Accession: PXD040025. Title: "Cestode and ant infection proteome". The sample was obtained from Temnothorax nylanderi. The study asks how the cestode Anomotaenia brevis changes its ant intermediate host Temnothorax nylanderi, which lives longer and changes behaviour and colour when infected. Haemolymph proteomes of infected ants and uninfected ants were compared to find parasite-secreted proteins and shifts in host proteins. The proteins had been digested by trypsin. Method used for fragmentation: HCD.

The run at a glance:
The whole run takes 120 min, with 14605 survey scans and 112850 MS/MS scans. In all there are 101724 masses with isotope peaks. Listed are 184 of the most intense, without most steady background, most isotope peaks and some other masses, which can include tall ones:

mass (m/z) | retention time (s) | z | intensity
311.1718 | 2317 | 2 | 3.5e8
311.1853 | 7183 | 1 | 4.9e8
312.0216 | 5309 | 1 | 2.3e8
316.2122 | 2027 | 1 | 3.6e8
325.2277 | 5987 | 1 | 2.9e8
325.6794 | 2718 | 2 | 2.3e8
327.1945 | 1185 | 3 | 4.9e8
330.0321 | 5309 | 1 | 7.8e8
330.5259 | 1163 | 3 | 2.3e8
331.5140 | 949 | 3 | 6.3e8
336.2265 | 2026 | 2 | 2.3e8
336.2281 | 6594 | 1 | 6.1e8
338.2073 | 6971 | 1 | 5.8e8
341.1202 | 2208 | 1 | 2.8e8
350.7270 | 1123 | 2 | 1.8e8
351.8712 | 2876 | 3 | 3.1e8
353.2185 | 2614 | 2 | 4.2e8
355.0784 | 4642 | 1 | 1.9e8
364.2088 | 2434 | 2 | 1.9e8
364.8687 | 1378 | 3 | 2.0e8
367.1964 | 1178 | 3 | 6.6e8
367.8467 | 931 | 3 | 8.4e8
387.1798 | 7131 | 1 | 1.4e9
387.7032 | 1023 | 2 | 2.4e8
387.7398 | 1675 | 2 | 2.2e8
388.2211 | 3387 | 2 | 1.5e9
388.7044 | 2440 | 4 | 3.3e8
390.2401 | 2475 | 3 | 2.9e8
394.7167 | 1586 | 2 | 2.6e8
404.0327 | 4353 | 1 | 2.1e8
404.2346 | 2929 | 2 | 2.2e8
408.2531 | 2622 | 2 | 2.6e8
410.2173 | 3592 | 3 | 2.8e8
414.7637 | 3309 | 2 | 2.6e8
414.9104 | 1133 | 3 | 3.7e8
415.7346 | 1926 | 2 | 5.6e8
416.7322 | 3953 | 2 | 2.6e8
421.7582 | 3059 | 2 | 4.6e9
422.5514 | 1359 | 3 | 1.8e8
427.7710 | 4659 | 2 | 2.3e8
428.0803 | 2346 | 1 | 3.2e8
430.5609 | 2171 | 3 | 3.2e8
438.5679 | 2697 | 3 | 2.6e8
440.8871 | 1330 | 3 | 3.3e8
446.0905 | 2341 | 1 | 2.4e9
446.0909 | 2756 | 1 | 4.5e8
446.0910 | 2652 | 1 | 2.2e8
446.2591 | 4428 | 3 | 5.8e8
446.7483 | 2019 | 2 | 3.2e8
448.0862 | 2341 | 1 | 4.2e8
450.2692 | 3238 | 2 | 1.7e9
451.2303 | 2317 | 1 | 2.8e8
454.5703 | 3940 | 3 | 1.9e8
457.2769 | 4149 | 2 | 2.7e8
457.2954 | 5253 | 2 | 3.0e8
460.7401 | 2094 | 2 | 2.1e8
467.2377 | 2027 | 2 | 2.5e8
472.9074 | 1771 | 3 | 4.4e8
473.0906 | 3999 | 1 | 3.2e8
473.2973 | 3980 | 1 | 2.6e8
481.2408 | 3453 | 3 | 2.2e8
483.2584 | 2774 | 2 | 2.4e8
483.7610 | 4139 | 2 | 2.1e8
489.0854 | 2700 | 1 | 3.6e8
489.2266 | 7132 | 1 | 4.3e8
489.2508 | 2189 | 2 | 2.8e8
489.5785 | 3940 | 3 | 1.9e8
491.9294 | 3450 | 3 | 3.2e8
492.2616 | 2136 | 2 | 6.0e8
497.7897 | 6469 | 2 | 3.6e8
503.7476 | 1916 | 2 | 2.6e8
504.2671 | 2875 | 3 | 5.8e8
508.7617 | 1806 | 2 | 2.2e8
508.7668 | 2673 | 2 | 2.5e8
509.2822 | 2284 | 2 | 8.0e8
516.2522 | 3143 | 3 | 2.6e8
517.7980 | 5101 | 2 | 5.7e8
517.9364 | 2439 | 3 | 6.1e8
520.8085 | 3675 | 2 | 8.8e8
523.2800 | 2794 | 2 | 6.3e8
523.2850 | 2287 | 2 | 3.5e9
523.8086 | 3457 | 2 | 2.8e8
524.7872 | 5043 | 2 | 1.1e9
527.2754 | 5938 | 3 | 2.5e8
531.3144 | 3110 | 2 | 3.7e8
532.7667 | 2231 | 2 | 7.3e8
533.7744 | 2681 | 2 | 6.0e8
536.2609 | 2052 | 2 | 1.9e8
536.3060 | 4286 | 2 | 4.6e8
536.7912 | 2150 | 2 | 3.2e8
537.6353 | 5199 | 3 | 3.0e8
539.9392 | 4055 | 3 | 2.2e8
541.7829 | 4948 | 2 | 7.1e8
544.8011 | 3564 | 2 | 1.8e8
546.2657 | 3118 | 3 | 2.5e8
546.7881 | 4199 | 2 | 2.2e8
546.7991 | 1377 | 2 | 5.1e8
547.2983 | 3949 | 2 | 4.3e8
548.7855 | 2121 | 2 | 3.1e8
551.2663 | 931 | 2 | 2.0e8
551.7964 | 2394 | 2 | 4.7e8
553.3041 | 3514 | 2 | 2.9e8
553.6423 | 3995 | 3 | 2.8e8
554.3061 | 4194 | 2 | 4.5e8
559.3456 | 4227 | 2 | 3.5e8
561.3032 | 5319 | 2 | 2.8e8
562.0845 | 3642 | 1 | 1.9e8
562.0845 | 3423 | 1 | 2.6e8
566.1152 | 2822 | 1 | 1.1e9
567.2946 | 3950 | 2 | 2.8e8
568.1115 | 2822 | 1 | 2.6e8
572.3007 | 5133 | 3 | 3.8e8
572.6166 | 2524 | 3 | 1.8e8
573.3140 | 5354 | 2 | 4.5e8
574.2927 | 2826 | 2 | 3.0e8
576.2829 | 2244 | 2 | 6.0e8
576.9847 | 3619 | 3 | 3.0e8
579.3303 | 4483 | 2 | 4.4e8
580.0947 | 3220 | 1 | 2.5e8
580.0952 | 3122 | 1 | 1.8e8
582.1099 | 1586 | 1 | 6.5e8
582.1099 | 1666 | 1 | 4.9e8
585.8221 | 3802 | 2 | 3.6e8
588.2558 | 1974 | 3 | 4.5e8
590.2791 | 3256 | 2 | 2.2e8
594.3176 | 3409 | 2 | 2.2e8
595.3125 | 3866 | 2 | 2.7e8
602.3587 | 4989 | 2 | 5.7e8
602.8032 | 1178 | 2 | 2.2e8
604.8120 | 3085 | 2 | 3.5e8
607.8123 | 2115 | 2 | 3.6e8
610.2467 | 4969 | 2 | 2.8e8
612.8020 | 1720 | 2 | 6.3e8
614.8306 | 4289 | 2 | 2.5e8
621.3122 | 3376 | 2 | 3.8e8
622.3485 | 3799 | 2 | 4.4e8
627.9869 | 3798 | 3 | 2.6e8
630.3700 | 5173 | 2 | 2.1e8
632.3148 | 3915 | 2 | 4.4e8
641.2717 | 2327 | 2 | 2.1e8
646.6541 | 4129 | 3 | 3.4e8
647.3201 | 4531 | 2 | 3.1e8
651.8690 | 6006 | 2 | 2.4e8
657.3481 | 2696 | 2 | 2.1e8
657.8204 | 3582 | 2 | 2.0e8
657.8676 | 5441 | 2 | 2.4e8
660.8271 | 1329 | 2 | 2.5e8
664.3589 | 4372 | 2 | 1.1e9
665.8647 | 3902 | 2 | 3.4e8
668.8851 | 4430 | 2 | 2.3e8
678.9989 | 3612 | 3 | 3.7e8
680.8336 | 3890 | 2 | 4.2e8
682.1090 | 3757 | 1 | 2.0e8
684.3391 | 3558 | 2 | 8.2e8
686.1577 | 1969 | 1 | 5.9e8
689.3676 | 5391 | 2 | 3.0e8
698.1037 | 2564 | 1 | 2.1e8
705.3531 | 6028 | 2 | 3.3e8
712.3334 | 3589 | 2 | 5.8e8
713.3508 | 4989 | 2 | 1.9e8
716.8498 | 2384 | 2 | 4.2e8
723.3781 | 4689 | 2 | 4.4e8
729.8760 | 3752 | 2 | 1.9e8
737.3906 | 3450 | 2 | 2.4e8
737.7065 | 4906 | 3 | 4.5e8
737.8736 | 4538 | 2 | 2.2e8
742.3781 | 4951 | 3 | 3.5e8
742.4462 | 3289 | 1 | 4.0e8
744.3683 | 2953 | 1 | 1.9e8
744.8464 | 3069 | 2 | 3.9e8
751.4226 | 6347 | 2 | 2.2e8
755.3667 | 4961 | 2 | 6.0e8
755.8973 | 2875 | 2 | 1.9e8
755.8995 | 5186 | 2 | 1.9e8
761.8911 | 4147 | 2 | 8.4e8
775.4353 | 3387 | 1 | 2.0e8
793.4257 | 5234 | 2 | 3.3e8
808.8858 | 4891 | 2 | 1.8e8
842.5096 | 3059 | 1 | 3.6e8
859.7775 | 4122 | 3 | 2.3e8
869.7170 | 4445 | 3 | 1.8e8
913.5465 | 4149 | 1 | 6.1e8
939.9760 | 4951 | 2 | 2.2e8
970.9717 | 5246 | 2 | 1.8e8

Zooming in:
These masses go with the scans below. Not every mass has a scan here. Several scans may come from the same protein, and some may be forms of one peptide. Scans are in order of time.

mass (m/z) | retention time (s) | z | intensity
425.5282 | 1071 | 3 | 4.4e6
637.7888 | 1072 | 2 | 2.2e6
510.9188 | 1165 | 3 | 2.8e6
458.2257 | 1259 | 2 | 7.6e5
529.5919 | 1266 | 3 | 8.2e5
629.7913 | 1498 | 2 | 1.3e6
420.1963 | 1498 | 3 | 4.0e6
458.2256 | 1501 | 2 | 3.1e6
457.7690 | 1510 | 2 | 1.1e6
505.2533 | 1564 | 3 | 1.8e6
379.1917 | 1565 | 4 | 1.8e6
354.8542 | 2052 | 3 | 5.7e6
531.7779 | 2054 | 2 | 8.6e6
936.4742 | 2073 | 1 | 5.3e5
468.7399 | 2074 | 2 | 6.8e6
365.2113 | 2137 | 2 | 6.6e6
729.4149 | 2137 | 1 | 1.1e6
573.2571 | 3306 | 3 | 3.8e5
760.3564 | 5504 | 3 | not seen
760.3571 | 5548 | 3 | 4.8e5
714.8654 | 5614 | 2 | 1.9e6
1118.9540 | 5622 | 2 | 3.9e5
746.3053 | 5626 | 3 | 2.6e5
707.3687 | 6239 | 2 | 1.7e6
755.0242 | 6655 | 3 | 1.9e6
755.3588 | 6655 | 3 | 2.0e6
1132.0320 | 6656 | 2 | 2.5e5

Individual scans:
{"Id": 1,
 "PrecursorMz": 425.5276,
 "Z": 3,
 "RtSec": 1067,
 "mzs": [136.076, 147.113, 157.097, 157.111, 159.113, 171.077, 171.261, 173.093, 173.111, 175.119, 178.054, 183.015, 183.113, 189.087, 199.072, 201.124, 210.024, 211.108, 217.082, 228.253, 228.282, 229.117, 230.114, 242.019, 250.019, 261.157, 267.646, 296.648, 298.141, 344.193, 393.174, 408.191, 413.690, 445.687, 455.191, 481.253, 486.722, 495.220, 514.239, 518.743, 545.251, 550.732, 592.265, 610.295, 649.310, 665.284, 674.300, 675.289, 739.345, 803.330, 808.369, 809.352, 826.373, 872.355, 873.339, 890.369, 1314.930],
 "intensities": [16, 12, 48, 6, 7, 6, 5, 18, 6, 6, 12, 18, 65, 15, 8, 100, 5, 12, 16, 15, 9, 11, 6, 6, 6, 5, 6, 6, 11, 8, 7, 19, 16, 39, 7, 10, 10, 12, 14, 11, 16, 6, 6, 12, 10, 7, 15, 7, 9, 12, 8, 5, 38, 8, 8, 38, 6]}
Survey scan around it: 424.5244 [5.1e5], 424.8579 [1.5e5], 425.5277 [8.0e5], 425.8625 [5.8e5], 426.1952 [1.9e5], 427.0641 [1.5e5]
Candidate: GVEVSEEHM(ox)NK
P(correct): 99%
From: Endothelin-converting enzyme 1 (DBV15_04135, A0A4S2L238, Temnothorax longispinosus)
Fragment ions: 147.113 = y_1, 157.097 = b_2, 261.157 = y_2, 344.193 = y_3-CH4SO, 408.191 = y_3, 413.690 = y_7-CH4SO^2, 445.687 = y_7^2, 481.253 = y_4-CH4SO, 495.220 = y_8^2, 545.251 = y_4, 550.732 = y_9-H2O^2, 610.295 = y_5-CH4SO, 674.300 = y_5, 803.330 = y_6, 826.373 = y_7-CH4SO, 872.355 = y_7-H2O, 873.339 = y_7-NH3, 890.369 = y_7

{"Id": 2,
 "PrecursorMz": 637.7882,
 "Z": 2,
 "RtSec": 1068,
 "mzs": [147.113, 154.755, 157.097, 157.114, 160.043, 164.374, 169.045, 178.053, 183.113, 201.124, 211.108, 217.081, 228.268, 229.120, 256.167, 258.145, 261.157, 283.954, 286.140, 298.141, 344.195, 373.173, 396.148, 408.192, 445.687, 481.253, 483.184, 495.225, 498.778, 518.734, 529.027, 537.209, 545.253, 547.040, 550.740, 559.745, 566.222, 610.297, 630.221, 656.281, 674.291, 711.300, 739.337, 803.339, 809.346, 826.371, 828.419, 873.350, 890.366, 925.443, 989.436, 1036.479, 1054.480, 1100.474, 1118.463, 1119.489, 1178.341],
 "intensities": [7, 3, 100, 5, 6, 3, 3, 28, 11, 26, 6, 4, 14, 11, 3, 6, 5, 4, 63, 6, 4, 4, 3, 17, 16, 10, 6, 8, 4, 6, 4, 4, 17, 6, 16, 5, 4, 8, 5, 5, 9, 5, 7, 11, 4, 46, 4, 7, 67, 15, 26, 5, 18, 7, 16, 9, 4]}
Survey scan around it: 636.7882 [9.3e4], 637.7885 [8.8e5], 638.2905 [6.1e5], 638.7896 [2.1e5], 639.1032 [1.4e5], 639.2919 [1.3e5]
The same neutral mass as scan 1, at another charge and at about the same time. Recurring here: that scan's y_2, y_3, y_4, y_5, y_6, y_7, y_7^2 and y_8^2.
Candidate: GVEVSEEHM(ox)NK
P(correct): 99%
From: Endothelin-converting enzyme 1 (DBV15_04135, A0A4S2L238, Temnothorax longispinosus)
Fragment ions: 147.113 = y_1, 157.097 = b_2, 201.124 = internal VE-CO, 211.108 = internal VE-H2O, 217.081 = internal SE, 229.120 = internal VE, 258.145 = a_3, 261.157 = y_2, 286.140 = b_3, 344.195 = y_3-CH4SO, 408.192 = y_3, 445.687 = y_7^2, 481.253 = y_4-CH4SO, 483.184 = internal SEEH, 495.225 = y_8^2, 545.253 = y_4, 550.740 = y_9-H2O^2, 559.745 = y_9^2, 610.297 = y_5-CH4SO, 656.281 = y_5-H2O, 674.291 = y_5, 739.337 = y_6-CH4SO, 803.339 = y_6, 826.371 = y_7-CH4SO, 873.350 = y_7-NH3, 890.366 = y_7, 925.443 = y_8-CH4SO, 989.436 = y_8, 1054.480 = y_9-CH4SO, 1100.474 = y_9-H2O

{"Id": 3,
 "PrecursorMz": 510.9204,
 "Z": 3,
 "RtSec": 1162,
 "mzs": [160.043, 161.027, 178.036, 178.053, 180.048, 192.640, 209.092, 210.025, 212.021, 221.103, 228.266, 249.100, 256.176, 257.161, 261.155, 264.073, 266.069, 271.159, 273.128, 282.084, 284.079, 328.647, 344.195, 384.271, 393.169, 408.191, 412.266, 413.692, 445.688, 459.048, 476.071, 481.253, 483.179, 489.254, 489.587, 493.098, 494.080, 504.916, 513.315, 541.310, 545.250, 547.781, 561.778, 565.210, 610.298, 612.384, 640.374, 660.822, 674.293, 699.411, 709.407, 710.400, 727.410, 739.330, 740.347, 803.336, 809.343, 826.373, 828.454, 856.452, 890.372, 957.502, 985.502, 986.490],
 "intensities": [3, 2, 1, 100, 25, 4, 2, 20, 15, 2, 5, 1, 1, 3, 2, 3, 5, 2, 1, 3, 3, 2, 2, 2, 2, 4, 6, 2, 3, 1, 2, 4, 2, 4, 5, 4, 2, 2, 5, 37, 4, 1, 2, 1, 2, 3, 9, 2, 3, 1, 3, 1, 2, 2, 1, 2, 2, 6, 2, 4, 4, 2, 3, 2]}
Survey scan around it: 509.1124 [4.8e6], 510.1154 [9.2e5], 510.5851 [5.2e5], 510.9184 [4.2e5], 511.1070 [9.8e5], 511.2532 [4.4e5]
Candidate: VRGVEVSEEHM(ox)NK with an M+1 precursor
P(correct): 99%
From: Endothelin-converting enzyme 1 (DBV15_04135, A0A4S2L238, Temnothorax longispinosus)
Fragment ions: 256.176 = b_2, 261.155 = y_2, 271.159 = b_5^2, 273.128 = y_4^2, 328.647 = y_5-H2O^2, 344.195 = y_3-CH4SO, 384.271 = a_4, 393.169 = y_6-H2O^2, 408.191 = y_3, 412.266 = b_4, 445.688 = y_7^2, 481.253 = y_4-CH4SO, 489.254 = parent-CH4SO^3, 489.587 = parent-CH4SO^3+i, 504.916 = parent-NH3^3, 513.315 = a_5, 541.310 = b_5, 545.250 = y_4, 561.778 = b_10^2, 610.298 = y_5-CH4SO, 612.384 = a_6, 640.374 = b_6, 674.293 = y_5, 699.411 = a_7, 709.407 = b_7-H2O, 727.410 = b_7, 803.336 = y_6, 826.373 = y_7-CH4SO, 828.454 = a_8, 856.452 = b_8, 890.372 = y_7, 957.502 = a_9, 985.502 = b_9

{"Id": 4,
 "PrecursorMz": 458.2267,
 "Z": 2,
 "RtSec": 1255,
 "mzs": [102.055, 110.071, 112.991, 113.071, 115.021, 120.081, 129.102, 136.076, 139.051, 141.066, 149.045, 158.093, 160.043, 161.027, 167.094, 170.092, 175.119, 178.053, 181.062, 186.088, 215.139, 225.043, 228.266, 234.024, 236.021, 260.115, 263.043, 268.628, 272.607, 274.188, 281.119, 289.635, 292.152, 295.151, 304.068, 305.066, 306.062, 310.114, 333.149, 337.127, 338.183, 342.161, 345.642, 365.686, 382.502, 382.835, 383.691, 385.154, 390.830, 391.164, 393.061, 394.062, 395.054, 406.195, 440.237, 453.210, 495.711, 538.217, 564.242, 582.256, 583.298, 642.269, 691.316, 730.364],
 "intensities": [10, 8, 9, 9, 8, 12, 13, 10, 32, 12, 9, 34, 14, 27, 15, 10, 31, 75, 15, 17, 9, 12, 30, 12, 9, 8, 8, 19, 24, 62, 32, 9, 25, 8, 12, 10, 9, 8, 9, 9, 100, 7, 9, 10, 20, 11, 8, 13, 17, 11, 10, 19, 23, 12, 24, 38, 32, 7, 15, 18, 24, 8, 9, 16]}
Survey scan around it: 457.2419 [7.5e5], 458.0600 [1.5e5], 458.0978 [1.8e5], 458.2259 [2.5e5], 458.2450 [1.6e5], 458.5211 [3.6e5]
Candidate: none found

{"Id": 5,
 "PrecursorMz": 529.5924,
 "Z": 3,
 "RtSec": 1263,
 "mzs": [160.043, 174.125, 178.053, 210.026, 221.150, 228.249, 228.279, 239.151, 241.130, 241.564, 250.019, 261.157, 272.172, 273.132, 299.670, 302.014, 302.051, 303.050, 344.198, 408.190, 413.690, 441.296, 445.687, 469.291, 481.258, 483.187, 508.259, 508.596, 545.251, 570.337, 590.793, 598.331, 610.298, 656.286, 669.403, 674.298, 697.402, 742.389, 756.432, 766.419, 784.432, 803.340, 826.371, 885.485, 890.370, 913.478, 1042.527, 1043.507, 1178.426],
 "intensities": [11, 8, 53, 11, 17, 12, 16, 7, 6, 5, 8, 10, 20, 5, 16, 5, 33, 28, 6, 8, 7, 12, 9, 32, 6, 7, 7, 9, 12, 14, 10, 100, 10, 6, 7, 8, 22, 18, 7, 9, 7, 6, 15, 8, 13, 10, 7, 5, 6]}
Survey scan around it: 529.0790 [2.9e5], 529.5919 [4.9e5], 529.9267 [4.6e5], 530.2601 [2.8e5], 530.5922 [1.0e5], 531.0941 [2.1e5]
Candidate: (cam)-VRGVEVSEEHM(ox)NK
P(correct): 50%
Next best: something else (50%)
From: Endothelin-converting enzyme 1 (DBV15_04135, A0A4S2L238, Temnothorax longispinosus), if the peptide is right
Fragment ions: 241.130 = y_4-CH4SO^2, 261.157 = y_2, 273.132 = y_4^2, 299.670 = b_5^2, 408.190 = y_3, 413.690 = y_7-CH4SO^2, 441.296 = a_4, 445.687 = y_7^2, 469.291 = b_4, 481.258 = y_4-CH4SO, 483.187 = internal SEEH, 508.259 = parent-CH4SO^3, 508.596 = parent-CH4SO^3+i, 545.251 = y_4, 570.337 = a_5, 598.331 = b_5, 610.298 = y_5-CH4SO, 656.286 = y_5-H2O, 669.403 = a_6, 674.298 = y_5, 697.402 = b_6, 766.419 = b_7-H2O, 784.432 = b_7, 803.340 = y_6, 826.371 = y_7-CH4SO, 885.485 = a_8, 890.370 = y_7, 913.478 = b_8, 1042.527 = b_9

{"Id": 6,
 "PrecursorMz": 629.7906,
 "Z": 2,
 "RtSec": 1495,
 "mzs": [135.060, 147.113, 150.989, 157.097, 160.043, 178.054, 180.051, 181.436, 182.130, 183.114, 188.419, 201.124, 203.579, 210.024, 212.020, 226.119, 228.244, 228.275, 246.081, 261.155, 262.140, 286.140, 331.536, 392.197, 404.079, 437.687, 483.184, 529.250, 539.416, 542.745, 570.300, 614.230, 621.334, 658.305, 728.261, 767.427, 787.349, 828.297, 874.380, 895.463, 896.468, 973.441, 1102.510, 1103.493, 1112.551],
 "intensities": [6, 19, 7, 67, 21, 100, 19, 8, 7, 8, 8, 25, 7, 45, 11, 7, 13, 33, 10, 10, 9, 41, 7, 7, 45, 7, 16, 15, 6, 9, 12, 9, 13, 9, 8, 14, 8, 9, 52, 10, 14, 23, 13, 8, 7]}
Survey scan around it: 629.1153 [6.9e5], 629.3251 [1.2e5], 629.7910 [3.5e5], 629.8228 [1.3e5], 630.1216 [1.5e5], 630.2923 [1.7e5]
Compared with scan 1, the neutral mass is about 15.99 Da lighter. Recurring here: scan 1's b_2, y_1 and y_2. Shifted by that mass: that scan's y_3 to 392.197, y_4 to 529.250, y_5 to 658.305, y_6 to 787.349, y_7 to 874.380.
Candidate: GVEVSEEHMNK
P(correct): 99%
From: Endothelin-converting enzyme 1 (DBV15_04135, A0A4S2L238, Temnothorax longispinosus)
Fragment ions: 147.113 = y_1, 157.097 = b_2, 261.155 = y_2, 286.140 = b_3, 392.197 = y_3, 437.687 = y_7^2, 483.184 = internal SEEH, 529.250 = y_4, 542.745 = y_9-H2O^2, 658.305 = y_5, 787.349 = y_6, 874.380 = y_7, 973.441 = y_8

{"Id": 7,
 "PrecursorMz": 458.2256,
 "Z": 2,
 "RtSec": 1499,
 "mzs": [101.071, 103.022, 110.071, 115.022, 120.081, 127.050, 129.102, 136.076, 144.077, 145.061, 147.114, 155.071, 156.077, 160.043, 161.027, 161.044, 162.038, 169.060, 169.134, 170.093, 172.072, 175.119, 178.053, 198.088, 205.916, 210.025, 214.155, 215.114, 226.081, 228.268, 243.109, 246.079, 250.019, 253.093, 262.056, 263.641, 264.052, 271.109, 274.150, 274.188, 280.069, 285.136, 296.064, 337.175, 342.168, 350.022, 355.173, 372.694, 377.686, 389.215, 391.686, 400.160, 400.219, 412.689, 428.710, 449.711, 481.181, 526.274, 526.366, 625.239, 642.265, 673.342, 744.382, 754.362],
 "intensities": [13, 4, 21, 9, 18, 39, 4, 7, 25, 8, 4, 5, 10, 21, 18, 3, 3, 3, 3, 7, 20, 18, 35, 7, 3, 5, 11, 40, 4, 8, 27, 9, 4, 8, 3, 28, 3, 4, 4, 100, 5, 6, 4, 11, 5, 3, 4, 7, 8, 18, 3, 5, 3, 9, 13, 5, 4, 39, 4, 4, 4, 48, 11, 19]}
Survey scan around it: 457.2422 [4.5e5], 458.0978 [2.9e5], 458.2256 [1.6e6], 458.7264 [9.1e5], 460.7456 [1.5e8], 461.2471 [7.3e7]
Candidate: (cam)-NAFHDVR
P(correct): 85%
Next best: something else (15%)
From: Endothelin-converting enzyme 1 (DBV15_04135, A0A4S2L238, Temnothorax longispinosus)
Fragment ions: 110.071 = immonium H, 120.081 = immonium F, 144.077 = a_1, 172.072 = b_1, 175.119 = y_1, 215.114 = a_2, 226.081 = b_2-NH3, 243.109 = b_2, 253.093 = internal HD, 263.641 = y_4^2, 274.188 = y_2, 285.136 = internal FH, 337.175 = y_5^2, 372.694 = y_6^2, 389.215 = y_3, 400.160 = internal FHD, 449.711 = parent-NH3^2, 526.274 = y_4, 625.239 = b_5-NH3, 642.265 = b_5, 673.342 = y_5, 744.382 = y_6

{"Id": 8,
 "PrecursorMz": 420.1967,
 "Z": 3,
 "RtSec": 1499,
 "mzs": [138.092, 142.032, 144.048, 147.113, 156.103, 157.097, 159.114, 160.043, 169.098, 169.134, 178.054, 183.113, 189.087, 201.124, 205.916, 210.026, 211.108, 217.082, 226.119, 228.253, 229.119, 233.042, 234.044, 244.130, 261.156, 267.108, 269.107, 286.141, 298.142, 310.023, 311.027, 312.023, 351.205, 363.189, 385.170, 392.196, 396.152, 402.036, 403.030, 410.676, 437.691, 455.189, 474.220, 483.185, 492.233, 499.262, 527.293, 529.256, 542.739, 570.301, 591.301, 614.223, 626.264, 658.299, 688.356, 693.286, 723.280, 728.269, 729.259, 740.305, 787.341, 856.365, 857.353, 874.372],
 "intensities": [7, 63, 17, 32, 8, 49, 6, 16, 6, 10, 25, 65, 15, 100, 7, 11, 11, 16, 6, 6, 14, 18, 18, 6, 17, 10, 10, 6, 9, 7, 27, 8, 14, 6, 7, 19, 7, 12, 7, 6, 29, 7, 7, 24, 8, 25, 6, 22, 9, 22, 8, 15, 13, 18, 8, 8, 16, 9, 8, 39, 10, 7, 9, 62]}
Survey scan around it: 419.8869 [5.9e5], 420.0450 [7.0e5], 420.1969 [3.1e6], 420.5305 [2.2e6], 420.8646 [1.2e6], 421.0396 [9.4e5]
Same neutral mass as scan 6, at another charge and at about the same time. The peaks in common include that scan's y_1, y_2, y_3, y_4, y_5, y_6, y_7 and y_7^2.
Candidate: GVEVSEEHMNK
P(correct): 99%
From: Endothelin-converting enzyme 1 (DBV15_04135, A0A4S2L238, Temnothorax longispinosus)
Fragment ions: 147.113 = y_1, 157.097 = b_2, 244.130 = y_2-NH3, 261.156 = y_2, 286.141 = b_3, 385.170 = y_6-H2O^2, 392.196 = y_3, 396.152 = internal EEH, 437.691 = y_7^2, 483.185 = internal SEEH, 529.256 = y_4, 542.739 = y_9-H2O^2, 658.299 = y_5, 787.341 = y_6, 856.365 = y_7-H2O, 857.353 = y_7-NH3, 874.372 = y_7

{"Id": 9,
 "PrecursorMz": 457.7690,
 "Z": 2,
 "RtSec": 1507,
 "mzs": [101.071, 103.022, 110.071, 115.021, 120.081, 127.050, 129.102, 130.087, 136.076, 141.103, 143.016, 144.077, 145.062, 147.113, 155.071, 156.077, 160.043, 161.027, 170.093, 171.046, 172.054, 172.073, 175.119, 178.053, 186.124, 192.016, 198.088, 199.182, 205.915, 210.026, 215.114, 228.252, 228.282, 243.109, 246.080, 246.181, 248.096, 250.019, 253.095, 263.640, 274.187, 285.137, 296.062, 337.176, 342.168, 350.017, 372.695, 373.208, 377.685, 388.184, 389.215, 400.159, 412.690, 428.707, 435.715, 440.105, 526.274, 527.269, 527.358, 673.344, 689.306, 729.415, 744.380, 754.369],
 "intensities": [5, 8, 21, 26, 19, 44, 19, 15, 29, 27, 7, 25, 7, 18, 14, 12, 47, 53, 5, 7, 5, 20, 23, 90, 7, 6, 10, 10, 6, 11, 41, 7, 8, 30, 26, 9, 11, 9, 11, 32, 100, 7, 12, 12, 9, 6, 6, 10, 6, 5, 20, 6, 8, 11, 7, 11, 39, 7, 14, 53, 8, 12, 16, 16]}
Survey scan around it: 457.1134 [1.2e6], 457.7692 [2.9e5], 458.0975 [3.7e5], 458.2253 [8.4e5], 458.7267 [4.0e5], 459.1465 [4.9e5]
Candidate: (cam)-KSDPLAVK
P(correct): 30%
Next best: K(cam)SDPLAVK (10%); something else (60%)
From: Endothelin-converting enzyme 1 (DBV15_04135, A0A4S2L238, Temnothorax longispinosus), if the peptide is right
Fragment ions for the first candidate: 129.102 = y_1-H2O, 130.087 = y_1-NH3, 147.113 = y_1, 186.124 = b_1, 246.181 = y_2, 388.184 = b_3, 527.358 = y_5, 729.415 = y_7

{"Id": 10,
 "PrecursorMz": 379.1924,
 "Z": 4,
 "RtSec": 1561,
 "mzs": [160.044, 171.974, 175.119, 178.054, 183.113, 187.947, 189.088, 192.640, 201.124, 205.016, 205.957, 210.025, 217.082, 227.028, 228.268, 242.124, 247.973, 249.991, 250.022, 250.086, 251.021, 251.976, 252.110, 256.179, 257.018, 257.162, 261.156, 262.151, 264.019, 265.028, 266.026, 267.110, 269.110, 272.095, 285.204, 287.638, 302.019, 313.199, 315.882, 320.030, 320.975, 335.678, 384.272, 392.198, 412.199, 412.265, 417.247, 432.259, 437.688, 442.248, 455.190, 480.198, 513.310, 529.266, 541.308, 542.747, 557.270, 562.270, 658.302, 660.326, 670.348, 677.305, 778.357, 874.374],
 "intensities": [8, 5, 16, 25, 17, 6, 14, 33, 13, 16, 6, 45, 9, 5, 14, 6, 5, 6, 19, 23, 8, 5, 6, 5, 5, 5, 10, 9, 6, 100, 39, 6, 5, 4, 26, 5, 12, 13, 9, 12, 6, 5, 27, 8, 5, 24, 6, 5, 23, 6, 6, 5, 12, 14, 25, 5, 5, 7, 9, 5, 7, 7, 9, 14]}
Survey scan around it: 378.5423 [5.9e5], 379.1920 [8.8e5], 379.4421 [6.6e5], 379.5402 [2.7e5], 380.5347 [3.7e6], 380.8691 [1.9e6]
Against scan 8, the neutral mass is about 255.17 Da heavier. Recurring here: scan 8's y_2, y_3, y_4, y_5, y_7 and y_7^2. Shifted by that mass: that scan's b_2 to 412.265 (b_4 here), b_3 to 541.308 (b_5 here).
Candidate: VRGVEVSEEHMNK
P(correct): 99%
From: Endothelin-converting enzyme 1 (DBV15_04135, A0A4S2L238, Temnothorax longispinosus)
Fragment ions: 256.179 = b_2, 261.156 = y_2, 262.151 = b_5-H2O^2, 285.204 = a_3, 313.199 = b_3, 384.272 = a_4, 392.198 = y_3, 412.265 = b_4, 437.688 = y_7^2, 529.266 = y_4, 541.308 = b_5, 542.747 = y_9-H2O^2, 658.302 = y_5, 874.374 = y_7

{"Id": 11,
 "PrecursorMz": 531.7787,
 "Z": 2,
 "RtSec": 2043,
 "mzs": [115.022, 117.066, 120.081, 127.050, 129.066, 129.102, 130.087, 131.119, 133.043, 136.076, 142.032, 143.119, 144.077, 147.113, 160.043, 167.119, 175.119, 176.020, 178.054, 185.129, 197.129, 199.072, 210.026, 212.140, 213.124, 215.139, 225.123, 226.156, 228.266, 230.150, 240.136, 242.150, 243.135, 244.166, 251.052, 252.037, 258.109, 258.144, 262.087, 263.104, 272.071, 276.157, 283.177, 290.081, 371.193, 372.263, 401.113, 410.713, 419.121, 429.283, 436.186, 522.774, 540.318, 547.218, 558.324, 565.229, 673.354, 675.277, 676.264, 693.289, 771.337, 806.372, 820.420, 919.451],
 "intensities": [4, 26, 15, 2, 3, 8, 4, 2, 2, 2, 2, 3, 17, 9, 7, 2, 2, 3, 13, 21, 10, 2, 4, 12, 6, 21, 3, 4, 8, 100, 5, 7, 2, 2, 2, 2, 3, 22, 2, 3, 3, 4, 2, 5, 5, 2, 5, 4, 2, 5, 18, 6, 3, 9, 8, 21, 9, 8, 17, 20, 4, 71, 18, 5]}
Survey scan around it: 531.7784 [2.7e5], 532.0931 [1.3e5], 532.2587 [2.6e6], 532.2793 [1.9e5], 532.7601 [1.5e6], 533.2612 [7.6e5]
Candidate: EIFDEGPKK
P(correct): 98%
From: Endothelin-converting enzyme 1 (DBV15_04135, A0A4S2L238, Temnothorax longispinosus)
Fragment ions: 120.081 = immonium F, 129.102 = y_1-H2O, 130.087 = y_1-NH3, 147.113 = y_1, 215.139 = a_2, 225.123 = b_2-H2O, 243.135 = b_2, 372.263 = y_3, 410.713 = y_7^2, 429.283 = y_4, 522.774 = parent-H2O^2, 540.318 = y_5-H2O, 558.324 = y_5, 673.354 = y_6, 820.420 = y_7

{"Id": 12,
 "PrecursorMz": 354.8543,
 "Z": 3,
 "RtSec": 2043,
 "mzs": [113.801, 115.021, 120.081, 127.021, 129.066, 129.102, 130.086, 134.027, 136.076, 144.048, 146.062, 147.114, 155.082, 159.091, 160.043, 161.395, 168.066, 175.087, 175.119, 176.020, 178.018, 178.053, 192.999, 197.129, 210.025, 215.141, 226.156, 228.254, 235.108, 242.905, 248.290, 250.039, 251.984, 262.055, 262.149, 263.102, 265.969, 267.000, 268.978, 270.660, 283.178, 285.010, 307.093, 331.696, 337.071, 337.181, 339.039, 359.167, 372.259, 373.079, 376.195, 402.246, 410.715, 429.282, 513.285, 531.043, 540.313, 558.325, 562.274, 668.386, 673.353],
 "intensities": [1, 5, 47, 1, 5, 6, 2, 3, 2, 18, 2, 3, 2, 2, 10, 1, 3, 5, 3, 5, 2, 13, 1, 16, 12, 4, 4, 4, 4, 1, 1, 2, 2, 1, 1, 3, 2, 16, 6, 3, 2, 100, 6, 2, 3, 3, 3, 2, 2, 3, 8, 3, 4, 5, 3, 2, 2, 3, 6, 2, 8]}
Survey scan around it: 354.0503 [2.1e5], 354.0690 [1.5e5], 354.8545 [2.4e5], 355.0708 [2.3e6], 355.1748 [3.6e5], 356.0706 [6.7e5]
The same neutral mass as scan 11, at another charge and at about the same time. Shared peaks include scan 11's y_1, y_3, y_4, y_5, y_6 and y_7^2.
Candidate: EIFDEGPKK
P(correct): 99%
From: Endothelin-converting enzyme 1 (DBV15_04135, A0A4S2L238, Temnothorax longispinosus)
Fragment ions: 120.081 = immonium F, 129.102 = y_1-H2O, 130.086 = y_1-NH3, 147.114 = y_1, 215.141 = y_4^2, 270.660 = y_5-H2O^2, 283.178 = internal GPK, 337.181 = y_6^2, 372.259 = y_3, 410.715 = y_7^2, 429.282 = y_4, 540.313 = y_5-H2O, 558.325 = y_5, 673.353 = y_6

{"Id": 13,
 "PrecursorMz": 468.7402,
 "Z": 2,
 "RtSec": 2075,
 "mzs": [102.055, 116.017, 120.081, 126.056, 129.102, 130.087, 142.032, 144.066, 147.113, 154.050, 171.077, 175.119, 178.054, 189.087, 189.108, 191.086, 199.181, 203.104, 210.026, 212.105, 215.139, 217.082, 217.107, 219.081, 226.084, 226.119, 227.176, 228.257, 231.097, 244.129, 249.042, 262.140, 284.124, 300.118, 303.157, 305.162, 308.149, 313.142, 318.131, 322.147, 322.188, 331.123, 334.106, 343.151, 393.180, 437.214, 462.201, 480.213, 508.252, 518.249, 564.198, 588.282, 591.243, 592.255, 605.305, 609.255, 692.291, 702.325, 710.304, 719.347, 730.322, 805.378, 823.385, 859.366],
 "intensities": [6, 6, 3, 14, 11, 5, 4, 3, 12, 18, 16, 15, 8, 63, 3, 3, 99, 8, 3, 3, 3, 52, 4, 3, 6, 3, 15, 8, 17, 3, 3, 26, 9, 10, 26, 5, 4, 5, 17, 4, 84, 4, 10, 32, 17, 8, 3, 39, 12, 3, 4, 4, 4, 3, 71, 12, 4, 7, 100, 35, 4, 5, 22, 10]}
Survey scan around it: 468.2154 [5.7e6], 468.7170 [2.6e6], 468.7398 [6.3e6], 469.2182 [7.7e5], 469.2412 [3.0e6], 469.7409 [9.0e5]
Candidate: IITESMDK
P(correct): 99%
From: Endothelin-converting enzyme 1 (DBV15_04135, A0A4S2L238, Temnothorax longispinosus)
Fragment ions: 102.055 = immonium E, 129.102 = y_1-H2O, 130.087 = y_1-NH3, 147.113 = y_1, 199.181 = a_2, 227.176 = b_2, 244.129 = y_2-H2O, 262.140 = y_2, 300.118 = internal TES-H2O, 318.131 = internal TES, 334.106 = internal SMD, 393.180 = y_3, 462.201 = y_4-H2O, 480.213 = y_4, 591.243 = y_5-H2O, 609.255 = y_5, 692.291 = y_6-H2O, 710.304 = y_6, 805.378 = y_7-H2O, 823.385 = y_7

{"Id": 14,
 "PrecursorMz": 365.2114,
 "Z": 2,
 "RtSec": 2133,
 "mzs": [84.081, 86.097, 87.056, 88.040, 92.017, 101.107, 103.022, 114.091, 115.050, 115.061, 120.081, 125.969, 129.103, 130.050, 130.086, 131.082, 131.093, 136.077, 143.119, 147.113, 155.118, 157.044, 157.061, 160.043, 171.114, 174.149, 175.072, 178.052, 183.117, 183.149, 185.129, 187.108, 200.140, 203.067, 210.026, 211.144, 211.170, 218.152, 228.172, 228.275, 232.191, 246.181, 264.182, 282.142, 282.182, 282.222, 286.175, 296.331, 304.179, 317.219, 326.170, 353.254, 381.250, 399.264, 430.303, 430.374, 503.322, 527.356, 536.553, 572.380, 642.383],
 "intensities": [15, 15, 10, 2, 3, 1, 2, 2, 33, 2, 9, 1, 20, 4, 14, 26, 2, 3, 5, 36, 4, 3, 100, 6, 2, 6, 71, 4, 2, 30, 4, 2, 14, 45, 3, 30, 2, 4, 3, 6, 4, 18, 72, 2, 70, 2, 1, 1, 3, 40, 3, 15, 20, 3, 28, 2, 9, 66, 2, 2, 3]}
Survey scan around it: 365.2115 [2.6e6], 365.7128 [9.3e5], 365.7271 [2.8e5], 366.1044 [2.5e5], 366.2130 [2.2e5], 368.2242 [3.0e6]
Candidate: SDPLAVK
P(correct): 99%
From: Endothelin-converting enzyme 1 (DBV15_04135, A0A4S2L238, Temnothorax longispinosus)
Fragment ions: 84.081 = immonium K-NH3, 86.097 = immonium L/I, 88.040 = immonium D, 101.107 = immonium K, 129.103 = y_1-H2O, 130.086 = y_1-NH3, 143.119 = internal AV-CO, 147.113 = y_1, 171.114 = internal AV, 175.072 = a_2, 183.149 = internal PL-CO, 185.129 = internal LA, 203.067 = b_2, 211.144 = internal PL, 228.172 = y_2-H2O, 246.181 = y_2, 264.182 = y_5^2, 282.182 = internal PLA, 317.219 = y_3, 326.170 = internal DPL, 381.250 = internal PLAV, 430.303 = y_4, 527.356 = y_5, 642.383 = y_6

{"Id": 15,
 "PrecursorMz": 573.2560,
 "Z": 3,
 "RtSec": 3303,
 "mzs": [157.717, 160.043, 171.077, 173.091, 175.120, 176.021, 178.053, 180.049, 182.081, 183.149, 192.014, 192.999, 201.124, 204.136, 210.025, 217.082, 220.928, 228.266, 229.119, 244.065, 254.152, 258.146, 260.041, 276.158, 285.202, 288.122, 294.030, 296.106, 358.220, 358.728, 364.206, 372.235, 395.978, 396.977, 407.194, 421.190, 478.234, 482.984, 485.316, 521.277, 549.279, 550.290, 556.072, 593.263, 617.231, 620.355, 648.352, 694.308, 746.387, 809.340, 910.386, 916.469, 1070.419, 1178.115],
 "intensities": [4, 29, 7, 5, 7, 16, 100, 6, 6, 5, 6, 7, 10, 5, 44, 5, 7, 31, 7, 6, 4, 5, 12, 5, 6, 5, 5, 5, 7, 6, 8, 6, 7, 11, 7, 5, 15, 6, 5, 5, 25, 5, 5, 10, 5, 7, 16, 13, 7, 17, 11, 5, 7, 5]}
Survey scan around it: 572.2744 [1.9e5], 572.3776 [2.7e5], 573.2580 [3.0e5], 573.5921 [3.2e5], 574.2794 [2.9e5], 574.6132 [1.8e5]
Candidate: KWYAVC(cam)TDTDAMEK
P(correct): 99%
From: a variant or close relative of Endothelin-converting enzyme 1 (DBV15_04135, A0A4S2L238, Temnothorax longispinosus)
Fragment ions: 258.146 = y_2-H2O, 276.158 = y_2, 288.122 = internal TDA, 407.194 = y_3, 421.190 = internal WYA, 478.234 = y_4, 549.279 = b_4, 593.263 = y_5, 620.355 = a_5, 648.352 = b_5, 694.308 = y_6, 809.340 = y_7, 910.386 = y_8, 1070.419 = y_9

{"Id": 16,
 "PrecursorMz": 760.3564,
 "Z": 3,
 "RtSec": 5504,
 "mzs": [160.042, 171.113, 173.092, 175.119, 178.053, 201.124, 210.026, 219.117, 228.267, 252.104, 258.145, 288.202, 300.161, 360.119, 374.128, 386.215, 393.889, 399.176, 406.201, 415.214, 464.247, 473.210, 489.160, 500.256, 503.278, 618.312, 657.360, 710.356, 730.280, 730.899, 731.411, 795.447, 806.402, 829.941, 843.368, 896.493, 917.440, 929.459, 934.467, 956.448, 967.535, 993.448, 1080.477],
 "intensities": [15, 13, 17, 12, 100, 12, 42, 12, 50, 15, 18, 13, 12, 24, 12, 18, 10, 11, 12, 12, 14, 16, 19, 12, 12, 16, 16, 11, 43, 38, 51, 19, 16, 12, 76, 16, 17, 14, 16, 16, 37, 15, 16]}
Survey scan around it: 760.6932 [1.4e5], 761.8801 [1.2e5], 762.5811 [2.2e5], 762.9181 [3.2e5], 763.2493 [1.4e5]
Candidate: NHFSDEILATASDM(ox)IDDIQK
P(correct): 90%
From: a variant or close relative of Endothelin-converting enzyme 1 (DBV15_04135, A0A4S2L238, Temnothorax longispinosus)
Fragment ions: 252.104 = b_2, 258.145 = y_2-NH3, 399.176 = b_3, 503.278 = y_4, 618.312 = y_5, 730.280 = b_6, 843.368 = b_7, 929.459 = y_8-CH4SO, 956.448 = b_8, 993.448 = y_8, 1080.477 = y_9

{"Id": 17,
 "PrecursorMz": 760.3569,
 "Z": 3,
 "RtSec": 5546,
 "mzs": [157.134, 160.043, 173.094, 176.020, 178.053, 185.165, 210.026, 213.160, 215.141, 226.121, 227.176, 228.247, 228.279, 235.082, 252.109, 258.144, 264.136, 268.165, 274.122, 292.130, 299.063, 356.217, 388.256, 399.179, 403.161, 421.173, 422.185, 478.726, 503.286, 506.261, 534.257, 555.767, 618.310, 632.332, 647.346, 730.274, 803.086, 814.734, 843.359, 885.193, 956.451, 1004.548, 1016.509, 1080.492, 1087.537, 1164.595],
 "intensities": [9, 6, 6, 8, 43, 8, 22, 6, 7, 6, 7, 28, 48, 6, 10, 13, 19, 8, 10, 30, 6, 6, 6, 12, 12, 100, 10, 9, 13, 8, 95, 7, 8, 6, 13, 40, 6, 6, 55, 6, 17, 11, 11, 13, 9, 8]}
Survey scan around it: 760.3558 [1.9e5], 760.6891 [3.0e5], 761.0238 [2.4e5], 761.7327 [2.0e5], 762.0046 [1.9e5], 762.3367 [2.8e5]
Same precursor as scan 16. Shared peaks include that scan's b_2, b_3, b_6, b_7, b_8, y_4, y_5 and y_9.
Candidate: NHFSDEILATASDM(ox)IDDIQK
P(correct): 90%
From: a variant or close relative of Endothelin-converting enzyme 1 (DBV15_04135, A0A4S2L238, Temnothorax longispinosus)
Fragment ions: 235.082 = b_2-NH3, 252.109 = b_2, 258.144 = y_2-NH3, 356.217 = internal EIL, 388.256 = y_3, 399.179 = b_3, 422.185 = b_7^2, 478.726 = b_8^2, 503.286 = y_4, 555.767 = b_10-H2O^2, 618.310 = y_5, 730.274 = b_6, 843.359 = b_7, 956.451 = b_8, 1080.492 = y_9

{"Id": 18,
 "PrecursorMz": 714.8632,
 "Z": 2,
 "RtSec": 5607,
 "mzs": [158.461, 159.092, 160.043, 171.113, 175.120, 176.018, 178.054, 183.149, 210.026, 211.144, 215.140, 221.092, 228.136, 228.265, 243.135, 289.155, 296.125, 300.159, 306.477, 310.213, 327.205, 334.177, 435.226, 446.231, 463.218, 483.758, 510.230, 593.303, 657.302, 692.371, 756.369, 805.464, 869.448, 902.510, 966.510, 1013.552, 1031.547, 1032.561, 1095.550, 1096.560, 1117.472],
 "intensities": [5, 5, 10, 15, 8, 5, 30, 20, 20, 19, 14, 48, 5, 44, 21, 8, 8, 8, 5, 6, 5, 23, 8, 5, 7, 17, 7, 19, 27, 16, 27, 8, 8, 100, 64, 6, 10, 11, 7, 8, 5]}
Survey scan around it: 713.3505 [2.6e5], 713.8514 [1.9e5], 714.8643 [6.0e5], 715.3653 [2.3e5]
Candidate: YGLEPLVFTM(ox)SR
P(correct): 99%
From: Endothelin-converting enzyme 1 (DBV15_04135, A0A4S2L238, Temnothorax longispinosus)
Fragment ions: 175.120 = y_1, 221.092 = b_2, 310.213 = internal PLV, 334.177 = b_3, 435.226 = y_7^2, 463.218 = b_4, 483.758 = y_8^2, 510.230 = y_4, 593.303 = y_5-CH4SO, 657.302 = y_5, 692.371 = y_6-CH4SO, 756.369 = y_6, 869.448 = y_7, 902.510 = y_8-CH4SO, 966.510 = y_8, 1031.547 = y_9-CH4SO, 1095.550 = y_9, 1096.560 = y_9+i

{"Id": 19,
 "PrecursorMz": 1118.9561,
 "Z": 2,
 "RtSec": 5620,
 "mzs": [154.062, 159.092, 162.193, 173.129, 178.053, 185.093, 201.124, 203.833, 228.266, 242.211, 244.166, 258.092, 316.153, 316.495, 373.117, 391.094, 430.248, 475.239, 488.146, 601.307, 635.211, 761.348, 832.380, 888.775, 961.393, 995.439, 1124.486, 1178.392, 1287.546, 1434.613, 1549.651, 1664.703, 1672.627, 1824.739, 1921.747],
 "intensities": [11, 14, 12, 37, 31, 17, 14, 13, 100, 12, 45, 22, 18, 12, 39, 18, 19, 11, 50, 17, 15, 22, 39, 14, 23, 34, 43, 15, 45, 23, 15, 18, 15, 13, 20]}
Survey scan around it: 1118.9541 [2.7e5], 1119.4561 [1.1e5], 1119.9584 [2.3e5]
Candidate: TVDPC(cam)DDFYEYAC(cam)GNWPK
P(correct): 99%
From: Endothelin-converting enzyme 1 (DBV15_04135, A0A4S2L238, Temnothorax longispinosus)
Fragment ions: 159.092 = immonium W, 173.129 = a_2, 201.124 = b_2, 244.166 = y_2, 258.092 = internal PC(cam), 316.153 = b_3, 373.117 = internal DPC(cam), 391.094 = internal C(cam)DD, 430.248 = y_3, 488.146 = internal DPC(cam)D, 601.307 = y_5, 635.211 = internal PC(cam)DDF, 761.348 = y_6, 832.380 = y_7, 961.393 = y_15^2, 995.439 = y_8, 1124.486 = y_9, 1287.546 = y_10, 1434.613 = y_11, 1549.651 = y_12, 1921.747 = y_15

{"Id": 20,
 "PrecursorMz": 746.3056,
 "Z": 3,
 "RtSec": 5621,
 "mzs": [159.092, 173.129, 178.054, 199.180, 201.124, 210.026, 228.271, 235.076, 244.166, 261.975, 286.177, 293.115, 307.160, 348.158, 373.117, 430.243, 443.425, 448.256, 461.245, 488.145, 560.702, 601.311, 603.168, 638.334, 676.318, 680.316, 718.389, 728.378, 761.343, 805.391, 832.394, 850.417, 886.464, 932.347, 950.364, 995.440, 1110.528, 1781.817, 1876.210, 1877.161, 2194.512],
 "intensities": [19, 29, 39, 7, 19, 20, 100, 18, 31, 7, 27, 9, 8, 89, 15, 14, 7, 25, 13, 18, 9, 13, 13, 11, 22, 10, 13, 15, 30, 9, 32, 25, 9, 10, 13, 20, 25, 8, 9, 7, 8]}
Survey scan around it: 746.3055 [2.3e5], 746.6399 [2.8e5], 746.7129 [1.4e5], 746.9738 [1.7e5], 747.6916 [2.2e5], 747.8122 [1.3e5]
Same neutral mass as scan 19, at another charge and at about the same time. Recurring here: scan 19's b_2, y_2, y_3, y_5, y_6 and y_8.
Candidate: TVDPC(cam)DDFYEYAC(cam)GNWPK
P(correct): 90%
From: Endothelin-converting enzyme 1 (DBV15_04135, A0A4S2L238, Temnothorax longispinosus)
Fragment ions: 159.092 = immonium W, 173.129 = a_2, 201.124 = b_2, 244.166 = y_2, 373.117 = internal DPC(cam), 430.243 = y_3, 488.145 = internal DPC(cam)D, 601.311 = y_5, 761.343 = y_6, 932.347 = b_8-H2O, 950.364 = b_8, 995.440 = y_8

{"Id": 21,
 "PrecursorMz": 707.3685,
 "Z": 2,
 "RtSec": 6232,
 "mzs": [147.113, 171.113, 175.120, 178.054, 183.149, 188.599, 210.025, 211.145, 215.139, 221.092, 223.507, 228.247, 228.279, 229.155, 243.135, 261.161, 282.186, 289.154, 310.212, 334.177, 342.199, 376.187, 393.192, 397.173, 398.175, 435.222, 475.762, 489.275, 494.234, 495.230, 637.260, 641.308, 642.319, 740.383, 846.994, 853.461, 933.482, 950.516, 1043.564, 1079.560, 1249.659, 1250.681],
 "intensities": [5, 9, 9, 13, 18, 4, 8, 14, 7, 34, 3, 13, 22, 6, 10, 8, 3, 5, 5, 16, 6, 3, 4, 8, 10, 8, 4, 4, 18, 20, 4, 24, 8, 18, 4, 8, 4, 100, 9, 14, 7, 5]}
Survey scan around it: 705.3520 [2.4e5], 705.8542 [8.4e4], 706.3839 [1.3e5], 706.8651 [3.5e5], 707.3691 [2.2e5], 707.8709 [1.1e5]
Candidate: YGLEPLVFTMSR with an M+1 precursor
P(correct): 99%
From: Endothelin-converting enzyme 1 (DBV15_04135, A0A4S2L238, Temnothorax longispinosus)
Fragment ions: 171.113 = internal GL, 175.120 = y_1, 183.149 = internal PL-CO, 211.145 = internal PL, 215.139 = internal LE-CO, 221.092 = b_2, 243.135 = internal LE, 310.212 = internal PLV, 334.177 = b_3, 393.192 = y_3, 475.762 = y_8^2, 641.308 = y_5, 740.383 = y_6, 853.461 = y_7, 933.482 = y_8-NH3, 950.516 = y_8, 1079.560 = y_9, 1249.659 = y_11

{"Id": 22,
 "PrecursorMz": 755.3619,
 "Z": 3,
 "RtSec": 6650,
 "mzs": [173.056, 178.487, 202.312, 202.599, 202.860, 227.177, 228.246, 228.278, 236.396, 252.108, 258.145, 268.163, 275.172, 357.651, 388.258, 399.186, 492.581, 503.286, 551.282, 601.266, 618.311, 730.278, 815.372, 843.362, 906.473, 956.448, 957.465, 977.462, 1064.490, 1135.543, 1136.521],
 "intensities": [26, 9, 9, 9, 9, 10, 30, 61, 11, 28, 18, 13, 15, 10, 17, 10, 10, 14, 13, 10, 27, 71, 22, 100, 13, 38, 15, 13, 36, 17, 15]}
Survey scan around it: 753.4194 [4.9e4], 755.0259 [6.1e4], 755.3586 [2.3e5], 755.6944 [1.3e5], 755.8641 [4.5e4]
Candidate: NHFSDEILATASDMIDDIQK with an M+1 precursor
P(correct): 99%
From: a variant or close relative of Endothelin-converting enzyme 1 (DBV15_04135, A0A4S2L238, Temnothorax longispinosus)
Fragment ions: 227.177 = internal IL, 252.108 = b_2, 258.145 = y_2-NH3, 275.172 = y_2, 388.258 = y_3, 503.286 = y_4, 618.311 = y_5, 730.278 = b_6, 815.372 = a_7, 843.362 = b_7, 956.448 = b_8, 977.462 = y_8, 1064.490 = y_9, 1135.543 = y_10

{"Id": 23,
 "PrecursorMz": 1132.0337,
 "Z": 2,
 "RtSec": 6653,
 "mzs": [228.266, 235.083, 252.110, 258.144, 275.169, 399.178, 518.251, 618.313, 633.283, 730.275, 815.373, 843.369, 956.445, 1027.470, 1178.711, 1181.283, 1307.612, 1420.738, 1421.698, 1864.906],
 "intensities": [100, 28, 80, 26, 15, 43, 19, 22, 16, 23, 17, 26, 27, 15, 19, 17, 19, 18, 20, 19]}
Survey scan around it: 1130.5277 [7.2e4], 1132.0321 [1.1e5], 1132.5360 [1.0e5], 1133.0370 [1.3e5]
Against scan 16, the neutral mass is about 15.99 Da lighter. The peaks in common include that scan's b_2, b_3, b_6, b_7, b_8 and y_5.
Candidate: NHFSDEILATASDMIDDIQK
P(correct): 90%
From: a variant or close relative of Endothelin-converting enzyme 1 (DBV15_04135, A0A4S2L238, Temnothorax longispinosus)
Fragment ions: 235.083 = b_2-NH3, 252.110 = b_2, 258.144 = y_2-NH3, 275.169 = y_2, 399.178 = b_3, 618.313 = y_5, 730.275 = b_6, 815.373 = a_7, 843.369 = b_7, 956.445 = b_8, 1027.470 = b_9, 1307.612 = y_12, 1864.906 = y_17

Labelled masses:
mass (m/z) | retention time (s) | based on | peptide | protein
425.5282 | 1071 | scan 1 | GVEVSEEHM(ox)NK | Endothelin-converting enzyme 1 (A0A4S2L238)
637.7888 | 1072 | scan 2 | GVEVSEEHM(ox)NK | Endothelin-converting enzyme 1 (A0A4S2L238)
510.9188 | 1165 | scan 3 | VRGVEVSEEHM(ox)NK with an M+1 precursor | Endothelin-converting enzyme 1 (A0A4S2L238)
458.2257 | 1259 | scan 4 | unknown | -
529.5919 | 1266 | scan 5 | (cam)-VRGVEVSEEHM(ox)NK (only a guess) | Endothelin-converting enzyme 1 (A0A4S2L238), if the peptide is right
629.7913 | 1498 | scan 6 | GVEVSEEHMNK | Endothelin-converting enzyme 1 (A0A4S2L238)
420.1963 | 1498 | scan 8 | GVEVSEEHMNK | Endothelin-converting enzyme 1 (A0A4S2L238)
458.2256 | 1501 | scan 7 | (cam)-NAFHDVR | Endothelin-converting enzyme 1 (A0A4S2L238)
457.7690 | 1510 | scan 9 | (cam)-KSDPLAVK (only a guess) | Endothelin-converting enzyme 1 (A0A4S2L238), if the peptide is right
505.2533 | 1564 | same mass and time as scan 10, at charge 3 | VRGVEVSEEHMNK | Endothelin-converting enzyme 1 (A0A4S2L238)
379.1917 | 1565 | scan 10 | VRGVEVSEEHMNK | Endothelin-converting enzyme 1 (A0A4S2L238)
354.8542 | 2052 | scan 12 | EIFDEGPKK | Endothelin-converting enzyme 1 (A0A4S2L238)
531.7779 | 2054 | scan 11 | EIFDEGPKK | Endothelin-converting enzyme 1 (A0A4S2L238)
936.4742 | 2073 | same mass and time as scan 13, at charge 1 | IITESMDK | Endothelin-converting enzyme 1 (A0A4S2L238)
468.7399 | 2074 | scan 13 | IITESMDK | Endothelin-converting enzyme 1 (A0A4S2L238)
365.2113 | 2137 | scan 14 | SDPLAVK | Endothelin-converting enzyme 1 (A0A4S2L238)
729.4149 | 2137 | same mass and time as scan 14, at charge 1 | SDPLAVK | Endothelin-converting enzyme 1 (A0A4S2L238)
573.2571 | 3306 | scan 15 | KWYAVC(cam)TDTDAMEK | a variant or close relative of Endothelin-converting enzyme 1 (A0A4S2L238)
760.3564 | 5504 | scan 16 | NHFSDEILATASDM(ox)IDDIQK | a variant or close relative of Endothelin-converting enzyme 1 (A0A4S2L238)
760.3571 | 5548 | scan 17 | NHFSDEILATASDM(ox)IDDIQK | a variant or close relative of Endothelin-converting enzyme 1 (A0A4S2L238)
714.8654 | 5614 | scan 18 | YGLEPLVFTM(ox)SR | Endothelin-converting enzyme 1 (A0A4S2L238)
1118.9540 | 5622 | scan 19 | TVDPC(cam)DDFYEYAC(cam)GNWPK | Endothelin-converting enzyme 1 (A0A4S2L238)
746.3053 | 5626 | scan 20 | TVDPC(cam)DDFYEYAC(cam)GNWPK | Endothelin-converting enzyme 1 (A0A4S2L238)
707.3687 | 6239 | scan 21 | YGLEPLVFTMSR with an M+1 precursor | Endothelin-converting enzyme 1 (A0A4S2L238)
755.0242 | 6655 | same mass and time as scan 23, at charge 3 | NHFSDEILATASDMIDDIQK | a variant or close relative of Endothelin-converting enzyme 1 (A0A4S2L238)
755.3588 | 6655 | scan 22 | NHFSDEILATASDMIDDIQK with an M+1 precursor | a variant or close relative of Endothelin-converting enzyme 1 (A0A4S2L238)
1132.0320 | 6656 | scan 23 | NHFSDEILATASDMIDDIQK | a variant or close relative of Endothelin-converting enzyme 1 (A0A4S2L238)

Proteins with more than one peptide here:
- Scans 1, 2, 3, 6, 7, 8, 10, 11, 12, 13, 14, 15, 16, 17, 18, 19, 20, 21, 22 and 23: 10 peptides of Endothelin-converting enzyme 1 (DBV15_04135, A0A4S2L238, Temnothorax longispinosus) or of its close relatives. Scans 5 and 9 may belong here too.